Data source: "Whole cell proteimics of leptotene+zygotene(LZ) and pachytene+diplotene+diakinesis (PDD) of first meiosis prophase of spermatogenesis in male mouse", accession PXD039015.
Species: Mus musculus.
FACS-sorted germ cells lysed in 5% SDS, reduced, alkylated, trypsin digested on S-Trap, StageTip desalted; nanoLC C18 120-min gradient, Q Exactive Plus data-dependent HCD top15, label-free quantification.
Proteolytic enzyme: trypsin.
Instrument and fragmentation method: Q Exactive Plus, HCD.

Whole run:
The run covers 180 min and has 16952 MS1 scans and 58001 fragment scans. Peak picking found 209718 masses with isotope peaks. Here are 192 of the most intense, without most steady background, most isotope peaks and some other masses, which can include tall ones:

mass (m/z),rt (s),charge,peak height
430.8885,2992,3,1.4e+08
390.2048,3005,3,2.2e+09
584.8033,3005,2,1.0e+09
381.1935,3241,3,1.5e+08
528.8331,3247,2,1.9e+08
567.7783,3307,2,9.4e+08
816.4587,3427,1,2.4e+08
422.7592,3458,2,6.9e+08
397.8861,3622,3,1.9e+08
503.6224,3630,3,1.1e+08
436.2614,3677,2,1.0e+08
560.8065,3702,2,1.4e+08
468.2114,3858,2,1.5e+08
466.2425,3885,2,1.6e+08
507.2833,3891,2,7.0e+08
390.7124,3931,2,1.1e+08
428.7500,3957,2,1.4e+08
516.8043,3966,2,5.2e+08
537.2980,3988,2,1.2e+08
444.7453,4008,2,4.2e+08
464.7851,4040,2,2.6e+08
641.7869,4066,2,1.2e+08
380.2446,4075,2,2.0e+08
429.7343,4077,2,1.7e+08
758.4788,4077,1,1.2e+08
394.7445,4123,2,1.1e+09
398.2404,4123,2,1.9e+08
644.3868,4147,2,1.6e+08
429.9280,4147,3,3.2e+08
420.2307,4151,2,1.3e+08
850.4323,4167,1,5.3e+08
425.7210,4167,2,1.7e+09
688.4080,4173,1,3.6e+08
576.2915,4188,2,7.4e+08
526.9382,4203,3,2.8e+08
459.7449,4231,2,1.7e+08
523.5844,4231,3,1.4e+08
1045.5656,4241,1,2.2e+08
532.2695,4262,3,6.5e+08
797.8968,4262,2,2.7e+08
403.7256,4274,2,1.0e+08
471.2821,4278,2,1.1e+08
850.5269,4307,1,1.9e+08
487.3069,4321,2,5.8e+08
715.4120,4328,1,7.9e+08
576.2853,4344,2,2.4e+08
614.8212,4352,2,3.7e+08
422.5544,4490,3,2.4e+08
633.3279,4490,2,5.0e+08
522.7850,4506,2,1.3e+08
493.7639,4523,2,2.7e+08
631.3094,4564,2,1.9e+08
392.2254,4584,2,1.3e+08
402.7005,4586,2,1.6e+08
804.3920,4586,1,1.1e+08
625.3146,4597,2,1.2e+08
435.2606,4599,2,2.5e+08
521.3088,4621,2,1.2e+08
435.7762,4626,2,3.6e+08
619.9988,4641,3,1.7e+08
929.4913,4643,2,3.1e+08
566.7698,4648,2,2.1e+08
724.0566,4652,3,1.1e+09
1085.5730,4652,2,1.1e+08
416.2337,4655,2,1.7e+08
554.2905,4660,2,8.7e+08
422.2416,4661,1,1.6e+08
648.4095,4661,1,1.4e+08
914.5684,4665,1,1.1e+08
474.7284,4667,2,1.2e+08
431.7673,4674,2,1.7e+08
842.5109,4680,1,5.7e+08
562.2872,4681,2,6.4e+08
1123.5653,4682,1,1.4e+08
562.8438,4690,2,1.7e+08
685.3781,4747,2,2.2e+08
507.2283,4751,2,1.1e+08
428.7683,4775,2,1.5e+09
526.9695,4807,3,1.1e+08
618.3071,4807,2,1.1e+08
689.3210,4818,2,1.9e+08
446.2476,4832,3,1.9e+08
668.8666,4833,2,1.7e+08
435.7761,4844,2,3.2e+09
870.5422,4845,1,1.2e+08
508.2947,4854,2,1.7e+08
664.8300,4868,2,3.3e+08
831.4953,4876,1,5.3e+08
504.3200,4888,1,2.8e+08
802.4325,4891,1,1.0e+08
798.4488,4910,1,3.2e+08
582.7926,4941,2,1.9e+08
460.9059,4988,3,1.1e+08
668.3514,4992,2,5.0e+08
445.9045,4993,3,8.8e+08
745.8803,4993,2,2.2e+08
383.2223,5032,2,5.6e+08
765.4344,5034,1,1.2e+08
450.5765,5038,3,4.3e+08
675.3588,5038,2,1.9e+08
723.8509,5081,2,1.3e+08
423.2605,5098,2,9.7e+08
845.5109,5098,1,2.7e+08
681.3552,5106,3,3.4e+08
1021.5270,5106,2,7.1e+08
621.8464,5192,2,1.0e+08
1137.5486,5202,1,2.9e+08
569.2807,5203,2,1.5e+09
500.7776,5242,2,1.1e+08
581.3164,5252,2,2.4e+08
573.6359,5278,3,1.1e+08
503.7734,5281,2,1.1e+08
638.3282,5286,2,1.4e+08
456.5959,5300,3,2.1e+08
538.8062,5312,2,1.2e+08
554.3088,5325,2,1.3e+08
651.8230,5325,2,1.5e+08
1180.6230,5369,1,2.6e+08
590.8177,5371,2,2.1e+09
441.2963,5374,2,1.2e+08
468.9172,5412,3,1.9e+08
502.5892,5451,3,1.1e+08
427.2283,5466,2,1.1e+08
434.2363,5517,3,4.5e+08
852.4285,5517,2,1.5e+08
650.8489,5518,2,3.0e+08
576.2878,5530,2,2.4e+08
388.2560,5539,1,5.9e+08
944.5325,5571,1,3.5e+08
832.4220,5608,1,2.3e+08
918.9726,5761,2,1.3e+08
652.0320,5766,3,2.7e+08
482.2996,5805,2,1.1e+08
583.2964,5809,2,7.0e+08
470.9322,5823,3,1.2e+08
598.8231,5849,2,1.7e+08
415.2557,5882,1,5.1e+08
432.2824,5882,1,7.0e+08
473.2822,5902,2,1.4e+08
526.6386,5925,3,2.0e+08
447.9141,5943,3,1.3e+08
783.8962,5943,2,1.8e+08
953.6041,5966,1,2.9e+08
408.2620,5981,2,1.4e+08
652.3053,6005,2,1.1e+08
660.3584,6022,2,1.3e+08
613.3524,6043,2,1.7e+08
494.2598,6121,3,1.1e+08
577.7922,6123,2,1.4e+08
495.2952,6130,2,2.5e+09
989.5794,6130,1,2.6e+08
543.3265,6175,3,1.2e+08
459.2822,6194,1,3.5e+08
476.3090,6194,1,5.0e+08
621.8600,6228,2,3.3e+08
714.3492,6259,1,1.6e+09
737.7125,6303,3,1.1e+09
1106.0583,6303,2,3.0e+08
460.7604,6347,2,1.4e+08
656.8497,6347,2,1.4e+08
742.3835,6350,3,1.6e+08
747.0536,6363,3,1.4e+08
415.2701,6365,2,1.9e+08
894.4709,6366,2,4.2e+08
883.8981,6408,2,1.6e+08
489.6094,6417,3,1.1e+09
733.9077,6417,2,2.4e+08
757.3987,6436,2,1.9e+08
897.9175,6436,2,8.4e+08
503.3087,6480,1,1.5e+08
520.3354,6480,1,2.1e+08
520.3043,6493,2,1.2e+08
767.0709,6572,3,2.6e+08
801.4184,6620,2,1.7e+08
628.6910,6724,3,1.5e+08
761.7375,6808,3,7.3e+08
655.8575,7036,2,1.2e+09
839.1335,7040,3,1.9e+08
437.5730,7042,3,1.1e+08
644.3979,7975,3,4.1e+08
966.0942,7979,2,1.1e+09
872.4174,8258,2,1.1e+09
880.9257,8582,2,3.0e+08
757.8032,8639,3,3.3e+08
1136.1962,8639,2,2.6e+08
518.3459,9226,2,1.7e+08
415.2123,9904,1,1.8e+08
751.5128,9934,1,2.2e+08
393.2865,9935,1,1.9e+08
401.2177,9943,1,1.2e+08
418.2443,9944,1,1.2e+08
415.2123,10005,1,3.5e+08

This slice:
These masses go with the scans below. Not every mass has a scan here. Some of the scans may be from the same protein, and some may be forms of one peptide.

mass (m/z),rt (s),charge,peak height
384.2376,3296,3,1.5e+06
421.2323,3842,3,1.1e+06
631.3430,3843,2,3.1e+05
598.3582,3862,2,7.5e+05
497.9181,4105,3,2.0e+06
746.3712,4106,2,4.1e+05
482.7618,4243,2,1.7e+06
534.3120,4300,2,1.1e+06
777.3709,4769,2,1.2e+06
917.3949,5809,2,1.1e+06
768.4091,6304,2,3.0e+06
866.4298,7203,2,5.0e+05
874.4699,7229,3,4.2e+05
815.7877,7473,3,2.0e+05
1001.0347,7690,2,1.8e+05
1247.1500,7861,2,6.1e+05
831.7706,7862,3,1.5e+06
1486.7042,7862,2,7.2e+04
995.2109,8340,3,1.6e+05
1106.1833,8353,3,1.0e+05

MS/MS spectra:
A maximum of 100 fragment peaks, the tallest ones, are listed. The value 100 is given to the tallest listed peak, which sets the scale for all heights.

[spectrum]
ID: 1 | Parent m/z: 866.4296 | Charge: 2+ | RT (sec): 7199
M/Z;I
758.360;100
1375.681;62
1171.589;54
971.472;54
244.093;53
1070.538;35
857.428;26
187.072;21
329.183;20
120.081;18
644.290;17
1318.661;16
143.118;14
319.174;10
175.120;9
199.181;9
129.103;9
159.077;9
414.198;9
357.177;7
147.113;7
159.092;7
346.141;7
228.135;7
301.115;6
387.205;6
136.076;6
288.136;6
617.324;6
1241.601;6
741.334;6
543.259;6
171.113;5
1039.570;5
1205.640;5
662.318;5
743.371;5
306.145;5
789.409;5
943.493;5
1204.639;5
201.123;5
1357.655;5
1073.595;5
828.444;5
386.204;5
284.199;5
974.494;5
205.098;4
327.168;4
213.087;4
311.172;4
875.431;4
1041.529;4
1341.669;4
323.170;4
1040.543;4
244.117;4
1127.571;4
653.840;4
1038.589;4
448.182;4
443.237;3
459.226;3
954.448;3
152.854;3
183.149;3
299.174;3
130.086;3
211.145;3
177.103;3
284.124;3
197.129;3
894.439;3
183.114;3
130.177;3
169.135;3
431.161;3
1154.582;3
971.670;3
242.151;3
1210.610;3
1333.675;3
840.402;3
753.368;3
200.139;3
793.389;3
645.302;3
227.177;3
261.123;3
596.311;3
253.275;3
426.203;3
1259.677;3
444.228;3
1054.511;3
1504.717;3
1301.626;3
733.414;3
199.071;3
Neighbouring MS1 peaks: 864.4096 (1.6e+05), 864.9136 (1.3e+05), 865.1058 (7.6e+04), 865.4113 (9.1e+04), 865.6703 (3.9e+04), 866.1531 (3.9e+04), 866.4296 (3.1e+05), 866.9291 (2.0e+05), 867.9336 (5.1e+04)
Proposed peptides:
* DAGIGFTVNVPW[Dioxidation]NGPR - 0.90
Fragment assignments: 758.360 is y6; 1375.681 is y12; 1171.589 is y10; 971.472 is y8; 244.093 is b3; 1070.538 is y9; 857.428 is y7; 187.072 is b2; 329.183 is a4; 120.081 is immonium F; 1318.661 is y11; 143.118 is int GI-CO; 175.120 is y1; 159.077 is a2; 414.198 is b5; 357.177 is b4; 159.092 is immonium W; 228.135 is int GIG; 288.136 is int GFT-H2O; 741.334 is y6-NH3; 543.259 is b6-H2O; 171.113 is int GI; 662.318 is b7; 743.371 is b8-H2O; 306.145 is int GFT; 201.123 is int TV; 386.204 is a5; 974.494 is b10; 205.098 is int GF; 311.172 is int NVP; 875.431 is b9; 443.237 is y4; 954.448 is y8-NH3; 299.174 is int AGIG; 177.103 is int GF-CO; 197.129 is int VP; 183.114 is int TV-H2O; 169.135 is int VP-CO; 242.151 is int AGI; 840.402 is y7-NH3; 1301.626 is y11-NH3

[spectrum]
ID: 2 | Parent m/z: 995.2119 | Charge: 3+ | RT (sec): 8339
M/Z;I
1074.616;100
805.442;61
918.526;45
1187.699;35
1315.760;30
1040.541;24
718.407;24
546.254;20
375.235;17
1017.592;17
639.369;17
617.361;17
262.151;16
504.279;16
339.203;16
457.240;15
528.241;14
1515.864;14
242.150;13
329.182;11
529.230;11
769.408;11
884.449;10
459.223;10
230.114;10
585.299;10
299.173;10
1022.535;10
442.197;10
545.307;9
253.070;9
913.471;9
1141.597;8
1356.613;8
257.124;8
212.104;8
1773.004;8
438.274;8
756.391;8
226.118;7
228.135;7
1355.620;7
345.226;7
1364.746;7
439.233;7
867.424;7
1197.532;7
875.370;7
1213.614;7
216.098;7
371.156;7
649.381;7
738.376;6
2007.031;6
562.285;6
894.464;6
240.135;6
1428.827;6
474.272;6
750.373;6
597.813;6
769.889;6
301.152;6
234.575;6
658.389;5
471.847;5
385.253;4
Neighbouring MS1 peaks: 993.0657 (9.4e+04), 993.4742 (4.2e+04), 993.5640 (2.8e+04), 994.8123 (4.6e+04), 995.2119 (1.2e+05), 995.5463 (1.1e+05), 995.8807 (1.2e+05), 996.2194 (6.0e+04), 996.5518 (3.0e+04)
Proposed peptides:
* QTTGASPLQGVTAQQSLQLGVLSTLELSR - 0.99
Fragment assignments: 1074.616 is y10; 805.442 is y7; 918.526 is y8; 1187.699 is y11; 1315.760 is y12; 1040.541 is b11; 718.407 is y6; 546.254 is b6; 375.235 is y3; 1017.592 is y9; 617.361 is y5; 262.151 is y2; 504.279 is y4; 339.203 is int PLQ; 457.240 is int QQSL; 528.241 is b6-H2O; 1515.864 is y14; 242.150 is int LQ; 329.182 is int QSL; 529.230 is b6-NH3; 884.449 is b9; 459.223 is b5; 230.114 is b2; 299.173 is int LQG; 1022.535 is b11-H2O; 442.197 is b5-NH3; 1141.597 is b12; 257.124 is int QQ; 212.104 is b2-H2O; 756.391 is b8; 867.424 is b9-NH3; 216.098 is int QS; 371.156 is b4-NH3; 649.381 is y12-H2O^2+; 738.376 is b8-H2O; 1428.827 is y13; 301.152 is int TAQ; 658.389 is y12^2+

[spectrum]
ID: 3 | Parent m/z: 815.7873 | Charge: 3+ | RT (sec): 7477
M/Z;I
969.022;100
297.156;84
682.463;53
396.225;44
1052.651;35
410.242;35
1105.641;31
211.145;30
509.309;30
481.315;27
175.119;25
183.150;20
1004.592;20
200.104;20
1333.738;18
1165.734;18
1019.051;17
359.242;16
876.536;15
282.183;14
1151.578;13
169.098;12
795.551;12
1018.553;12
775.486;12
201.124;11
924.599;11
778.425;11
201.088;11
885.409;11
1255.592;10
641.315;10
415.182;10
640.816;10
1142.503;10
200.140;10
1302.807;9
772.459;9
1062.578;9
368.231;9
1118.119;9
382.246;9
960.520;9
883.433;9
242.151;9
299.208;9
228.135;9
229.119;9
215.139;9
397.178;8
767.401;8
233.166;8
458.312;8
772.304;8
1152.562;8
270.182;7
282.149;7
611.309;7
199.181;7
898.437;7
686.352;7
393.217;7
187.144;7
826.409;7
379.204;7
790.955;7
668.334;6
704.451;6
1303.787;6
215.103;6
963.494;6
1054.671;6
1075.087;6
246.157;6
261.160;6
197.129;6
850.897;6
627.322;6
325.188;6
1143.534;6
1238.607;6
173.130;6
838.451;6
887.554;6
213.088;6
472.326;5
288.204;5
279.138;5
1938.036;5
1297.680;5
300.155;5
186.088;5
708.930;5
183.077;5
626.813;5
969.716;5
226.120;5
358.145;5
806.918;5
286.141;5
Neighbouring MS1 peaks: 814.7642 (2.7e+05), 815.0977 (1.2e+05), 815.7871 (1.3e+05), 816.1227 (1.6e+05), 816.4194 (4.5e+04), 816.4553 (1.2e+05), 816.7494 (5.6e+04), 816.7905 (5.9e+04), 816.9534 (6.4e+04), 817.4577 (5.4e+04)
Proposed peptides:
* LPAQVPMEYNHLQEIPIIALR - 0.99
Fragment assignments: 969.022 is y16^2+; 297.156 is int PAQ; 682.463 is y6; 396.225 is int PAQV; 1052.651 is y9; 410.242 is b4; 211.145 is b2; 509.309 is b5; 481.315 is a5; 175.119 is y1; 183.150 is a2; 1165.734 is y10; 1019.051 is y17^2+ M+1; 359.242 is y3; 282.183 is b3; 795.551 is y7; 1018.553 is y17^2+; 924.599 is y8; 641.315 is b11^2+ M+1; 640.816 is b11^2+; 1302.807 is y11; 1118.119 is y19^2+; 382.246 is a4; 960.520 is y16-NH3^2+; 393.217 is b4-NH3; 325.188 is int QVP; 472.326 is y4; 288.204 is y2; 708.930 is y12^2+; 358.145 is int PME

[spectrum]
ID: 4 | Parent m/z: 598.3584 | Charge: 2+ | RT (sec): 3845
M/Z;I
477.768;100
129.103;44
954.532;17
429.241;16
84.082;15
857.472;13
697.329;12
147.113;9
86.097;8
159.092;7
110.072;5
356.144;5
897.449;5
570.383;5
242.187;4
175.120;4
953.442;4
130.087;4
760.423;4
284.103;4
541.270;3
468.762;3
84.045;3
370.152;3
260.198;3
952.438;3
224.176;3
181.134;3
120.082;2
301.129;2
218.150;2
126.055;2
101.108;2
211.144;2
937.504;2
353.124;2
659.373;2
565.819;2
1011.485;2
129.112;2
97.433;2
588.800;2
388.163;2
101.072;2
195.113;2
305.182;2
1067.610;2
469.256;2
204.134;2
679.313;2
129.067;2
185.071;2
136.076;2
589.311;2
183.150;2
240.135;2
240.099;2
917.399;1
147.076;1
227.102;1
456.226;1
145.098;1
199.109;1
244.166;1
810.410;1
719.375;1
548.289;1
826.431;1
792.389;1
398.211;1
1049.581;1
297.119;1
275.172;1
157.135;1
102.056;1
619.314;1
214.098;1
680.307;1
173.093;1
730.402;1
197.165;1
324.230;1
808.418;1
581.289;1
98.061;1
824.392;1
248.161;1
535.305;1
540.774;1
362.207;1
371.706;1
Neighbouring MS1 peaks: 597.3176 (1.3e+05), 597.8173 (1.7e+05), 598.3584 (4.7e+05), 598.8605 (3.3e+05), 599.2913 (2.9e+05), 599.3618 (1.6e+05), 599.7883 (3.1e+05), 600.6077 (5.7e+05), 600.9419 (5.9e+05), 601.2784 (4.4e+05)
Proposed peptides:
* KLPPTASPVSAK - 0.99
Fragment assignments: 477.768 is y10^2+; 129.103 is y1-H2O; 954.532 is y10; 429.241 is y9^2+; 84.082 is immonium K-NH3; 857.472 is y9; 147.113 is y1; 86.097 is immonium L/I; 242.187 is b2; 130.087 is y1-NH3; 760.423 is y8; 468.762 is y10-H2O^2+; 224.176 is b2-H2O; 218.150 is y2; 101.108 is a1; 211.144 is int LP; 937.504 is y10-NH3; 659.373 is y7; 195.113 is int PP; 305.182 is y3; 1067.610 is y11; 469.256 is y10-NH3^2+; 183.150 is int LP-CO; 145.098 is int TA-CO; 199.109 is int PT; 173.093 is int TA; 371.706 is y8-H2O^2+

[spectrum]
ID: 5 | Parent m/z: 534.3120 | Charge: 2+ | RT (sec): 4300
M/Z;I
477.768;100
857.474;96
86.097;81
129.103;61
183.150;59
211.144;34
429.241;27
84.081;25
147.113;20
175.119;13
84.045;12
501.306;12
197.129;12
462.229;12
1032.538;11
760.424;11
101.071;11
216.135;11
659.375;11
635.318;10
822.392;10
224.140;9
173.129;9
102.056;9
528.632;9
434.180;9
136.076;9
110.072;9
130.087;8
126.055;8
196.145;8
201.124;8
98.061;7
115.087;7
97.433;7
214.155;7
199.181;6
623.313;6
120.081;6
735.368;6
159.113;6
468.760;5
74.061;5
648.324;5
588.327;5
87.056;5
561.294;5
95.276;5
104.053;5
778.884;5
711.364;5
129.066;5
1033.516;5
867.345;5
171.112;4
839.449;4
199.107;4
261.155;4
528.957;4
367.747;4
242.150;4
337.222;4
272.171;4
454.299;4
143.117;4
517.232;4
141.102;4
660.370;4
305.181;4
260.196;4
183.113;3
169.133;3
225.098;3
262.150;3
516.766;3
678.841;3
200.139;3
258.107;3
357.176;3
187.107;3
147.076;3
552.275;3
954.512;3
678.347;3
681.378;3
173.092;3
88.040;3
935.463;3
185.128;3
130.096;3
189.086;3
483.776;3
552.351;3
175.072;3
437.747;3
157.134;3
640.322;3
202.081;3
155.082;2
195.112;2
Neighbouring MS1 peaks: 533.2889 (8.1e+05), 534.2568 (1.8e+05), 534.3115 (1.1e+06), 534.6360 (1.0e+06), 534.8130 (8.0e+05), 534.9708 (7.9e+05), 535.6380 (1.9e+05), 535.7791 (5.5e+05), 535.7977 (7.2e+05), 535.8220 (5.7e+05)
Relative to scan 4, this peptide measures about 128.09 Da lighter. Recurring here: scan 4's y1, y3, y7, y8, y9, y9^2+ and y10^2+.
Proposed peptides:
* LPPTASPVSAK - 0.99
Fragment assignments: 477.768 is y10^2+; 857.474 is y9; 86.097 is immonium L/I; 129.103 is y1-H2O; 183.150 is a2; 211.144 is b2; 429.241 is y9^2+; 84.081 is immonium K-NH3; 147.113 is y1; 501.306 is y5; 197.129 is int PV; 760.424 is y8; 659.375 is y7; 130.087 is y1-NH3; 201.124 is y2-NH3; 159.113 is int VS-CO; 468.760 is y10-H2O^2+; 74.061 is immonium T; 171.112 is int PT-CO; 199.107 is int PT; 242.150 is y5-H2O^2+; 305.181 is y3; 169.133 is int PV-CO; 200.139 is y2-H2O; 357.176 is int PTAS; 187.107 is int VS; 173.092 is int TA; 155.082 is int TA-H2O; 195.112 is int PP

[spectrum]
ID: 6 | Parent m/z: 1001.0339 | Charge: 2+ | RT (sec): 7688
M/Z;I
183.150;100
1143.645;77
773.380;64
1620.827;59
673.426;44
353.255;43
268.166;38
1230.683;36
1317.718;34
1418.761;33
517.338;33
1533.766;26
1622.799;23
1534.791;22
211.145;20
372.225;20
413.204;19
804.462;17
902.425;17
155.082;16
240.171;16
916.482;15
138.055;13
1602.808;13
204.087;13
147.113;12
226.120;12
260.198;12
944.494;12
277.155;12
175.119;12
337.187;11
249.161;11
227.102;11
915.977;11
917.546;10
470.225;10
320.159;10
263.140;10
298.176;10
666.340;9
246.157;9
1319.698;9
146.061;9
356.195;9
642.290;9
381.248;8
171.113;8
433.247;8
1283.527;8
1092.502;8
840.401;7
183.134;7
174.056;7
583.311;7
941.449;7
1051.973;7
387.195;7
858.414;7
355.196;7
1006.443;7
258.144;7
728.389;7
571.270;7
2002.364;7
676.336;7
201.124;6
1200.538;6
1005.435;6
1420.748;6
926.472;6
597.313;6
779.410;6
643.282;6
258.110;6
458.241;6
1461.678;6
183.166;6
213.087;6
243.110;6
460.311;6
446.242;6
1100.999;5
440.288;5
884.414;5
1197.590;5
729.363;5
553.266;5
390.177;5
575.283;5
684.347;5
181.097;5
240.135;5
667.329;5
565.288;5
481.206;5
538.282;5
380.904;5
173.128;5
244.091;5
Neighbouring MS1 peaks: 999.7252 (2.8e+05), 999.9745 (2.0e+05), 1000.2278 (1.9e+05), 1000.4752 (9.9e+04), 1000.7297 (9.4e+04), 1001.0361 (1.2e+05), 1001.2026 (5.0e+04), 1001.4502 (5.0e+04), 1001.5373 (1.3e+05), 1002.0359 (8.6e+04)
Proposed peptides:
* IGPISDTSSPELMGVGSLLK - 0.99
Fragment assignments: 183.150 is int PI-CO; 1143.645 is y11; 1620.827 is y16; 673.426 is y7; 353.255 is a4; 268.166 is b3; 1230.683 is y12; 1317.718 is y13; 1418.761 is y14; 517.338 is y5; 1533.766 is y15; 211.145 is int PI; 413.204 is int PISD; 804.462 is y8; 155.082 is int GP; 240.171 is a3; 916.482 is y18^2+ M+1; 1602.808 is y16-H2O; 147.113 is y1; 260.198 is y2; 944.494 is y19^2+; 227.102 is int PE; 915.977 is y18^2+; 917.546 is y9; 298.176 is int PIS; 666.340 is b7-H2O; 381.248 is b4; 171.113 is b2; 840.401 is b9-H2O; 583.311 is b6; 858.414 is b9; 355.196 is int GPIS; 258.144 is int GSL; 201.124 is int IS; 460.311 is y4; 1197.590 is b12; 684.347 is b7; 240.135 is int GSL-H2O; 565.288 is b6-H2O; 173.128 is int IS-CO

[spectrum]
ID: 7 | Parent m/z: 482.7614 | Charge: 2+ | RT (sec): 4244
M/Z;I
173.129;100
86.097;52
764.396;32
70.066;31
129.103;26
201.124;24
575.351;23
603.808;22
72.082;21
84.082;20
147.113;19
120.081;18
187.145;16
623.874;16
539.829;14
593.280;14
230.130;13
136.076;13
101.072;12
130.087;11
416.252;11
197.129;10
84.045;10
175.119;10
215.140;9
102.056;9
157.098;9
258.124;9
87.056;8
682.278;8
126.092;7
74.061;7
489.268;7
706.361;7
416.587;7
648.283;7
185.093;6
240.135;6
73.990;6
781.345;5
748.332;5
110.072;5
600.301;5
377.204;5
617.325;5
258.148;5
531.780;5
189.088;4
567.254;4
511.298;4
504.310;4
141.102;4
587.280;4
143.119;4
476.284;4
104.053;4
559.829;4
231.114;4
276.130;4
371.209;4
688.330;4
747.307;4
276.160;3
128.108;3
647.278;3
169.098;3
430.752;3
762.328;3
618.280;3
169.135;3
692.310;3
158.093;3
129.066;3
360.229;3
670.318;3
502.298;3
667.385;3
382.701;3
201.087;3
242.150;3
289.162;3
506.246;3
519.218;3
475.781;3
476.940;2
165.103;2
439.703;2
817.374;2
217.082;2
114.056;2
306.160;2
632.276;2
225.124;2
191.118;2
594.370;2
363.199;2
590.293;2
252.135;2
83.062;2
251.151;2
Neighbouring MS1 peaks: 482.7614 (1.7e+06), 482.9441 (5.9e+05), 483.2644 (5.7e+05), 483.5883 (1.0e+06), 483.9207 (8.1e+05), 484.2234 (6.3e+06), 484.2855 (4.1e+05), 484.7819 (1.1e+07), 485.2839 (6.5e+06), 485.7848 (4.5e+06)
Proposed peptides:
* TVFQENVK - 0.99
Fragment assignments: 173.129 is a2; 764.396 is y6; 129.103 is y1-H2O; 201.124 is b2; 72.082 is immonium V; 84.082 is immonium K-NH3; 147.113 is y1; 120.081 is immonium F; 101.072 is immonium Q; 130.087 is y1-NH3; 84.045 is immonium E-H2O; 102.056 is immonium E; 87.056 is immonium N; 74.061 is a1; 489.268 is y4; 600.301 is y5-NH3; 617.325 is y5; 587.280 is b5-H2O; 360.229 is y3; 382.701 is y6^2+; 519.218 is int FQEN

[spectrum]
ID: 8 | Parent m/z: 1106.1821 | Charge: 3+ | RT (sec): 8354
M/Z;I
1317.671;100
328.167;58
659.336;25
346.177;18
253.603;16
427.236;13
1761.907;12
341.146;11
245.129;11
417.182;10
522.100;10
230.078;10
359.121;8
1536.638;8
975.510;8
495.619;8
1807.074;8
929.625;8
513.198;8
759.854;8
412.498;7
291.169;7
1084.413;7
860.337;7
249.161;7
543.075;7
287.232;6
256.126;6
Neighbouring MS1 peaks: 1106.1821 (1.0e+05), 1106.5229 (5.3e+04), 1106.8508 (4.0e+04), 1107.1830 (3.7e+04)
Proposed peptides:
* DNEATSEEFEAMSLPFTVPSASGQDIQLSSK with an M+1 precursor - 0.60
Fragment assignments: 1317.671 is y13; 328.167 is int PFT-H2O; 659.336 is y13^2+; 346.177 is int PFT; 1761.907 is y17; 245.129 is int PF; 230.078 is b2; 359.121 is b3; 975.510 is y9; 513.198 is b5-H2O

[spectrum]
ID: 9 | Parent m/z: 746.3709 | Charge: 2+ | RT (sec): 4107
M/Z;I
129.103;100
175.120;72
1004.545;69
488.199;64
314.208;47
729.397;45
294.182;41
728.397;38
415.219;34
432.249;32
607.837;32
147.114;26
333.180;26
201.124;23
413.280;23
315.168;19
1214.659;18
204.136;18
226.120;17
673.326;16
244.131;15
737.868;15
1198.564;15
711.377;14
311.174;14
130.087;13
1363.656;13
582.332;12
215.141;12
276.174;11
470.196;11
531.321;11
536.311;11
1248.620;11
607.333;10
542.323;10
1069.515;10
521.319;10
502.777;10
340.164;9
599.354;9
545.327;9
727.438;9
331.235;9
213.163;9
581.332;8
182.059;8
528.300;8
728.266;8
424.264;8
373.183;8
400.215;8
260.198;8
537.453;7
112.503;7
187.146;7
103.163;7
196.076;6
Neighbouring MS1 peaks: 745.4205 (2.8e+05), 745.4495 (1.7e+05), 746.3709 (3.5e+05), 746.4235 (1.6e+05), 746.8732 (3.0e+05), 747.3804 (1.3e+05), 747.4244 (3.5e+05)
Proposed peptides:
* KDEDPENKIEFK - 0.99
Fragment assignments: 129.103 is y1-H2O; 1004.545 is y8; 488.199 is b4; 294.182 is y2; 147.114 is y1; 226.120 is b2-H2O; 673.326 is b11^2+; 244.131 is b2; 737.868 is precursor-NH3^2+; 1198.564 is b10; 130.087 is y1-NH3; 1363.656 is y11; 582.332 is int PENKI; 276.174 is y2-H2O; 470.196 is b4-H2O; 536.311 is y4; 1248.620 is y10; 1069.515 is b9; 502.777 is y8^2+

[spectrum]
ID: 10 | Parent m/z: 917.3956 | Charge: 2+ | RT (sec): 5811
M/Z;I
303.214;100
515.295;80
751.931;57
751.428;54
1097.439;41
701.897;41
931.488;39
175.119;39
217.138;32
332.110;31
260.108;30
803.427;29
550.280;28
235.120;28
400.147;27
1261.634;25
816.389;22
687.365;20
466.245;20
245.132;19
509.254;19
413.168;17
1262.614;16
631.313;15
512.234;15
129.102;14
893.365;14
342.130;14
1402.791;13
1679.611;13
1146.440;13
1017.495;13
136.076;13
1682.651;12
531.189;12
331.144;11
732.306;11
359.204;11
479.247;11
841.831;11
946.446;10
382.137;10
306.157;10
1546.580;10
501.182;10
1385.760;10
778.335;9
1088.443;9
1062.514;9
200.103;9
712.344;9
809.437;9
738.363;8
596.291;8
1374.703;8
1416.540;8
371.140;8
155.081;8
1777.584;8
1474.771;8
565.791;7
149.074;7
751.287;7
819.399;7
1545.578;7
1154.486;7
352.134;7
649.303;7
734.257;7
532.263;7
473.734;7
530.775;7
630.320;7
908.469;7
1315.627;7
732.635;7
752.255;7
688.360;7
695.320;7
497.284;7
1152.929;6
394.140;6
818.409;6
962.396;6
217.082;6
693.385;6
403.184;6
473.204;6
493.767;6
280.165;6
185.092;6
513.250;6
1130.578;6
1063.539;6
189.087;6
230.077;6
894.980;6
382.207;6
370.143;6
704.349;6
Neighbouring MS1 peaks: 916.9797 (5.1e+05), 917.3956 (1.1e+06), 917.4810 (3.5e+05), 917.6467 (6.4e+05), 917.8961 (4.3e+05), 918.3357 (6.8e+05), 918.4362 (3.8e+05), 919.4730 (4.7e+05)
Proposed peptides: unknown

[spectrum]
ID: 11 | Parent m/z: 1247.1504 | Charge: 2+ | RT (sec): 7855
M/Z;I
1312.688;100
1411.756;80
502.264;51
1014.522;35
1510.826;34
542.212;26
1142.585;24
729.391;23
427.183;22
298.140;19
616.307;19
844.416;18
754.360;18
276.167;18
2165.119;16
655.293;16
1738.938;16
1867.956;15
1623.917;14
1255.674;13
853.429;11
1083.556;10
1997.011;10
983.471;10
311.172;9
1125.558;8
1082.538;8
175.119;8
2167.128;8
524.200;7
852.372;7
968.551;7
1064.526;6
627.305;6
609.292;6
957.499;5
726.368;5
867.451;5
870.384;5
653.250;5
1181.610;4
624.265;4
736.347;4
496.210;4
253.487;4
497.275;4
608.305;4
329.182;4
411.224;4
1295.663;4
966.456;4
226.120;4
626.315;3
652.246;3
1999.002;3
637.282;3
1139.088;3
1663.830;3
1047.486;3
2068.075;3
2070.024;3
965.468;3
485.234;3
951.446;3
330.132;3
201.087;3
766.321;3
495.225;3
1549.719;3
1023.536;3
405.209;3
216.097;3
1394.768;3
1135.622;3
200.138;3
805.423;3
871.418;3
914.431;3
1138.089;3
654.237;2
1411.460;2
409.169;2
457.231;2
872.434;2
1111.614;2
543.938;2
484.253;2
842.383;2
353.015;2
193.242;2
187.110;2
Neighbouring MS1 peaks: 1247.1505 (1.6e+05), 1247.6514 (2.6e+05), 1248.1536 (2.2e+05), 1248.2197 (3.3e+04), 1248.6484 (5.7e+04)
Proposed peptides:
* LSQPAEEDLVVGLQGLDLNPETR - 0.99
Fragment assignments: 1312.688 is y12; 1411.756 is y13; 502.264 is y4; 1014.522 is y9; 1510.826 is y14; 542.212 is int PAEED; 1142.585 is y10; 729.391 is y6; 427.183 is int PAEE; 298.140 is int PAE; 616.307 is y5; 844.416 is y7; 276.167 is y2; 2165.119 is y20; 655.293 is int PAEEDL; 1738.938 is y16; 1867.956 is y17; 1623.917 is y15; 1255.674 is y11; 1997.011 is y18; 983.471 is b9; 311.172 is b3-H2O; 1125.558 is y10-NH3; 1082.538 is b10; 175.119 is y1; 852.372 is b8-H2O; 1064.526 is b10-H2O; 609.292 is b6-NH3; 957.499 is y8; 870.384 is b8; 1181.610 is b11; 497.275 is b5; 608.305 is b6-H2O; 329.182 is b3; 1295.663 is y12-NH3; 966.456 is b9-NH3; 226.120 is int QP; 626.315 is b6; 2068.075 is y19; 965.468 is b9-H2O; 485.234 is y4-NH3; 330.132 is int AEE; 201.087 is int AE; 405.209 is y3; 216.097 is int SQ; 1138.089 is y21-H2O^2+; 457.231 is int EDLV; 484.253 is y4-H2O

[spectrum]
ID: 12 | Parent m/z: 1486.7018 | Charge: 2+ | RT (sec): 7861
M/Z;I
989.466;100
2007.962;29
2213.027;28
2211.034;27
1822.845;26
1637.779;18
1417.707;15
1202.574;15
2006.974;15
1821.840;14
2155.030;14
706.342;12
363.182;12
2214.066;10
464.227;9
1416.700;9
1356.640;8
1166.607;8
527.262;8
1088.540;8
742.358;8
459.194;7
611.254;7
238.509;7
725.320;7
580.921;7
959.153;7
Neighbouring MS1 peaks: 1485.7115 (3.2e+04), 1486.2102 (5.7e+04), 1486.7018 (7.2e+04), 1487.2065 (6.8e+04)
Proposed peptides:
* ASNWSTIGFGQGQGYTIN[Deamidated]VPWNQTGMR with an M+1 precursor - 0.40
* ASNWSTIGFGQGQGYTINVPWNQTGMR with an M+2 precursor - 0.30
* ASNWSTIGFGQGQ[Deamidated]GYTINVPWNQTGMR with an M+1 precursor - 0.15
Fragment assignments, taking the likeliest candidate: 989.466 is y8; 2007.962 is y18; 1822.845 is y16; 1637.779 is y14; 1417.707 is y12; 2155.030 is y19; 706.342 is y6; 363.182 is y3; 464.227 is y4; 1088.540 is y9; 742.358 is b7-H2O; 459.194 is b4

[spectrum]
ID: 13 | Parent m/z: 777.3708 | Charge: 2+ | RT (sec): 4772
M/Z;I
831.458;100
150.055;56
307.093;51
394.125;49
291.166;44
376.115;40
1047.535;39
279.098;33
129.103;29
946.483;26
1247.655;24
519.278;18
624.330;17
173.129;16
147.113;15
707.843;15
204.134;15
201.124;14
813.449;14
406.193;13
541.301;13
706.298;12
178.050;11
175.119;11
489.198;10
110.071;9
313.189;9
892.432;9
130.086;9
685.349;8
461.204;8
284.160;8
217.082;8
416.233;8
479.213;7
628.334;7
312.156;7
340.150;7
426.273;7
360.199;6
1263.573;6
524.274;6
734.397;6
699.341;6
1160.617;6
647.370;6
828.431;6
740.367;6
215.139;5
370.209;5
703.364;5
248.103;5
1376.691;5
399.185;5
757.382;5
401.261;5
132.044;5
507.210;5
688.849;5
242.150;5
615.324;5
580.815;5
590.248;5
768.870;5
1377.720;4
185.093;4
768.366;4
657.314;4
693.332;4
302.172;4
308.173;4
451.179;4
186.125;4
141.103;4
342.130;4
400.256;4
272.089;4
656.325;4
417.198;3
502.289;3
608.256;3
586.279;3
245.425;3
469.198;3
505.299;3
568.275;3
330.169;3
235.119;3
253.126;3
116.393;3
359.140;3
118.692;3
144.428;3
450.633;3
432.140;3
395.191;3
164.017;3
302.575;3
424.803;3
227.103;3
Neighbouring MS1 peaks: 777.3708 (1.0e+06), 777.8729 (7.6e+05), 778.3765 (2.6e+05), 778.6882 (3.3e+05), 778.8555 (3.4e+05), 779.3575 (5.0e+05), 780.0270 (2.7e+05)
Proposed peptides: unassigned

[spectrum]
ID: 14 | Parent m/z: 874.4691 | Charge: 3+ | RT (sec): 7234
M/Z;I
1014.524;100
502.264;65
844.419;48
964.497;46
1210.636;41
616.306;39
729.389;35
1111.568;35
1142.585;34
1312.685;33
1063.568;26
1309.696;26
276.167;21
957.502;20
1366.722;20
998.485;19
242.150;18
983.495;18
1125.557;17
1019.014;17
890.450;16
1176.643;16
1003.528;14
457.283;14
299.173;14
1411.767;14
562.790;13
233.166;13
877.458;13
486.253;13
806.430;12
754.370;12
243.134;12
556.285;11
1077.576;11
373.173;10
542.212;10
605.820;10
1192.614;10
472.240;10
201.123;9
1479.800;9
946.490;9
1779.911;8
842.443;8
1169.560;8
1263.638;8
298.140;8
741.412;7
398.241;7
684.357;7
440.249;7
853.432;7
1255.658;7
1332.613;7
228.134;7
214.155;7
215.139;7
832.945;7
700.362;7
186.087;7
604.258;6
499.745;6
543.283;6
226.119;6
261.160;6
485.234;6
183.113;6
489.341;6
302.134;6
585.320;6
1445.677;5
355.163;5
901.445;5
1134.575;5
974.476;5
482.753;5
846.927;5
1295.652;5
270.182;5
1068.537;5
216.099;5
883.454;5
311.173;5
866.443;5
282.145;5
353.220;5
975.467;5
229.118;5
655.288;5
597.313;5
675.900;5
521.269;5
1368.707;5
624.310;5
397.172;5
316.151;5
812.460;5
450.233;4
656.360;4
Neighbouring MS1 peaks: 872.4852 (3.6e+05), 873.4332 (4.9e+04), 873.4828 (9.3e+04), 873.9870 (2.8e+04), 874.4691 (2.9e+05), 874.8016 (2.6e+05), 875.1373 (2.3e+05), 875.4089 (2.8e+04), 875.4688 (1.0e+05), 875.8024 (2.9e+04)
Relative to scan 11, this peptide measures about 128.10 Da heavier. Recurring here: scan 11's y6, y7, y8, y9, y10, y11, y12 and y13. Shifted by that mass: scan 11's b3 to 457.283 (b4 here), b8 to 998.485 (b9 here), b9 to 1111.568 (b10 here), b10 to 1210.636 (b11 here), b11 to 1309.696 (b12 here).
Proposed peptides:
* KLSQPAEEDLVVGLQGLDLNPETR - 0.99
Fragment assignments: 1014.524 is y9; 502.264 is y4; 844.419 is y7; 1210.636 is b11; 616.306 is y5; 729.389 is y6; 1111.568 is b10; 1142.585 is y10; 1312.685 is y12; 1309.696 is b12; 276.167 is y2; 957.502 is y8; 1366.722 is b13; 998.485 is b9; 242.150 is int LQ; 1125.557 is y10-NH3; 457.283 is b4; 299.173 is int GLQ; 1411.767 is y13; 562.790 is y10-H2O^2+; 556.285 is b10^2+; 542.212 is int PAEED; 605.820 is b11^2+; 1192.614 is b11-H2O; 201.123 is int LS; 1479.800 is b14; 298.140 is int PAE; 398.241 is int VGLQ; 440.249 is b4-NH3; 1255.658 is y11; 228.134 is int LN; 214.155 is int LQ-CO; 832.945 is b16^2+; 186.087 is int QG; 499.745 is b9^2+; 226.119 is int QP; 485.234 is y4-NH3; 183.113 is int LS-H2O; 1295.652 is y12-NH3; 270.182 is int VGL; 216.099 is int SQ; 883.454 is b8; 229.118 is int DL; 597.313 is b11-NH3^2+; 812.460 is y15^2+

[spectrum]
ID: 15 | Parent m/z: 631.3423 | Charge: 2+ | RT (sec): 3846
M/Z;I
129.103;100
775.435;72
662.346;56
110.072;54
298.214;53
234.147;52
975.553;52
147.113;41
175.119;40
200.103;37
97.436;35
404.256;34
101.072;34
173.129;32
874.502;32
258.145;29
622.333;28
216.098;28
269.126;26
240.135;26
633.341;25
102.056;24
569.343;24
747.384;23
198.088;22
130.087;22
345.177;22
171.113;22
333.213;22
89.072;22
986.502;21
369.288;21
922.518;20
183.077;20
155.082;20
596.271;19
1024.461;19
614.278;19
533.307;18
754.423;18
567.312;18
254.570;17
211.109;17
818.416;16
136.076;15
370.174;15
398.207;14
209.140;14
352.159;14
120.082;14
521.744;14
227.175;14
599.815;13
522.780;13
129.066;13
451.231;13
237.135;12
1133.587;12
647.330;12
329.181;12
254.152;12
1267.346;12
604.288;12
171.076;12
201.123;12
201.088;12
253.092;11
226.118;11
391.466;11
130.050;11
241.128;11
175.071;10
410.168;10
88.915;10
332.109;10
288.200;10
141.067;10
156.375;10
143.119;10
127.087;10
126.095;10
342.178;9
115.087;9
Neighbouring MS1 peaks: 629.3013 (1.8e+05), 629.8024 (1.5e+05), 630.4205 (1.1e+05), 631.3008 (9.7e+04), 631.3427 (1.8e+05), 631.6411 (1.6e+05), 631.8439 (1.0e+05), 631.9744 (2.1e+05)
Proposed peptides:
* GASATVLEETRK - 0.99
Fragment assignments: 129.103 is y1-H2O; 775.435 is y6; 662.346 is y5; 975.553 is y8; 147.113 is y1; 101.072 is a2; 874.502 is y7; 622.333 is precursor-H2O^2+; 216.098 is b3; 269.126 is b4-H2O; 102.056 is immonium E; 198.088 is b3-H2O; 130.087 is y1-NH3; 533.307 is y4; 567.312 is y10^2+; 370.174 is b5-H2O; 129.066 is b2

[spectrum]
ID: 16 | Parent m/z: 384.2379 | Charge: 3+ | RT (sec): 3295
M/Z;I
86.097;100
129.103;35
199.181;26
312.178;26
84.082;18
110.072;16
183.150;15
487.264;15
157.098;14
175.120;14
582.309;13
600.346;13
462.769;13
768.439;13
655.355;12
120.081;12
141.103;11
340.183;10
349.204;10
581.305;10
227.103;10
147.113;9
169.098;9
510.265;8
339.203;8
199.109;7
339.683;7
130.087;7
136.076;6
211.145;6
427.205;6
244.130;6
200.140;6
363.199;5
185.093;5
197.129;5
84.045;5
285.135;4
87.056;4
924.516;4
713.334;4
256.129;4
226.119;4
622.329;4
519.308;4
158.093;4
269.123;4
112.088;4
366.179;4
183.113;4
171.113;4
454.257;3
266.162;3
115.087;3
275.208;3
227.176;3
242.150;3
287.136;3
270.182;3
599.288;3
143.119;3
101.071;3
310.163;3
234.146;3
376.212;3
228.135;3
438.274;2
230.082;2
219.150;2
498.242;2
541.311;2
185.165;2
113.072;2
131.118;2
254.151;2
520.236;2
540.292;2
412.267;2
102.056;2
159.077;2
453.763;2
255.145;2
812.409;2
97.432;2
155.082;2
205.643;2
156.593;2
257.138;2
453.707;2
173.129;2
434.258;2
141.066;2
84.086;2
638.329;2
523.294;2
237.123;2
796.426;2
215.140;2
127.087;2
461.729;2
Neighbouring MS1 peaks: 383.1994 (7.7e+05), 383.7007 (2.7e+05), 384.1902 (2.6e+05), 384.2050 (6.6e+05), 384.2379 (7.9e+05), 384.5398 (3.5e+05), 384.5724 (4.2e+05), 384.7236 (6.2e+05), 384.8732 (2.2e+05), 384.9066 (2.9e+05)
Proposed peptides:
* IIGVINEHKK - 0.99
Fragment assignments: 86.097 is immonium L/I; 129.103 is y1-H2O; 199.181 is a2; 84.082 is immonium K-NH3; 110.072 is immonium H; 462.769 is y8^2+; 768.439 is y6; 655.355 is y5; 147.113 is y1; 130.087 is y1-NH3; 84.045 is immonium E-H2O; 87.056 is immonium N; 519.308 is y9^2+; 454.257 is y8-NH3^2+; 275.208 is y2; 227.176 is b2; 270.182 is int IGV; 376.212 is y6-NH3^2+; 541.311 is y4; 412.267 is y3; 102.056 is immonium E; 453.763 is y8-H2O^2+; 434.258 is y7^2+; 638.329 is y5-NH3

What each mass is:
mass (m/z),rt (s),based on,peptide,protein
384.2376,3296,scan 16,IIGVINEHKK,Dhx29
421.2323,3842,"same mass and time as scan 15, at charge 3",GASATVLEETRK,Herc2
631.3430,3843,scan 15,GASATVLEETRK,Herc2
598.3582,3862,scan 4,KLPPTASPVSAK,Hdac6
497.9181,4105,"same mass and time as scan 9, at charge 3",KDEDPENKIEFK,Ik
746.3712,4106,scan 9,KDEDPENKIEFK,Ik
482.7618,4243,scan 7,TVFQENVK,Herc2
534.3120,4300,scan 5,LPPTASPVSAK,Hdac6
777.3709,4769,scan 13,unknown,-
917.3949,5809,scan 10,unknown,-
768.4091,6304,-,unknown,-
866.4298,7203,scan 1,DAGIGFTVNVPW[Dioxidation]NGPR,Hdac6
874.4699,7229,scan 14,KLSQPAEEDLVVGLQGLDLNPETR,Hdac6
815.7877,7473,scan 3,LPAQVPMEYNHLQEIPIIALR,Herc2
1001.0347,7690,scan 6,IGPISDTSSPELMGVGSLLK,Herc2
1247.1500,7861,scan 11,LSQPAEEDLVVGLQGLDLNPETR,Hdac6
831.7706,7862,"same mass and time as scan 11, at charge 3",LSQPAEEDLVVGLQGLDLNPETR,Hdac6
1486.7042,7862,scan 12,ASNWSTIGFGQGQGYTIN[Deamidated]VPWNQTGMR with an M+1 precursor (uncertain),Hdac6
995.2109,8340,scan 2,QTTGASPLQGVTAQQSLQLGVLSTLELSR,Hdac6
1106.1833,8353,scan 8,DNEATSEEFEAMSLPFTVPSASGQDIQLSSK with an M+1 precursor (uncertain),"Herc2, if the peptide is right"

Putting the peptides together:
- Scans 1, 2, 4, 5, 11, 12 and 14: 7 peptides of Protein deacetylase HDAC6 (Hdac6, Q9Z2V5). These scans cover residues 57-80, 288-314, 693-708, 853-864 and 970-998 of its 1149 residues.
- Scans 3, 6, 7 and 15: 4 peptides of E3 ubiquitin-protein ligase HERC2 (Herc2, Q4U2R1). These scans cover residues 158-165, 1072-1091, 1839-1850 and 4329-4349 of its 4836 residues. Scan 8 may belong here too.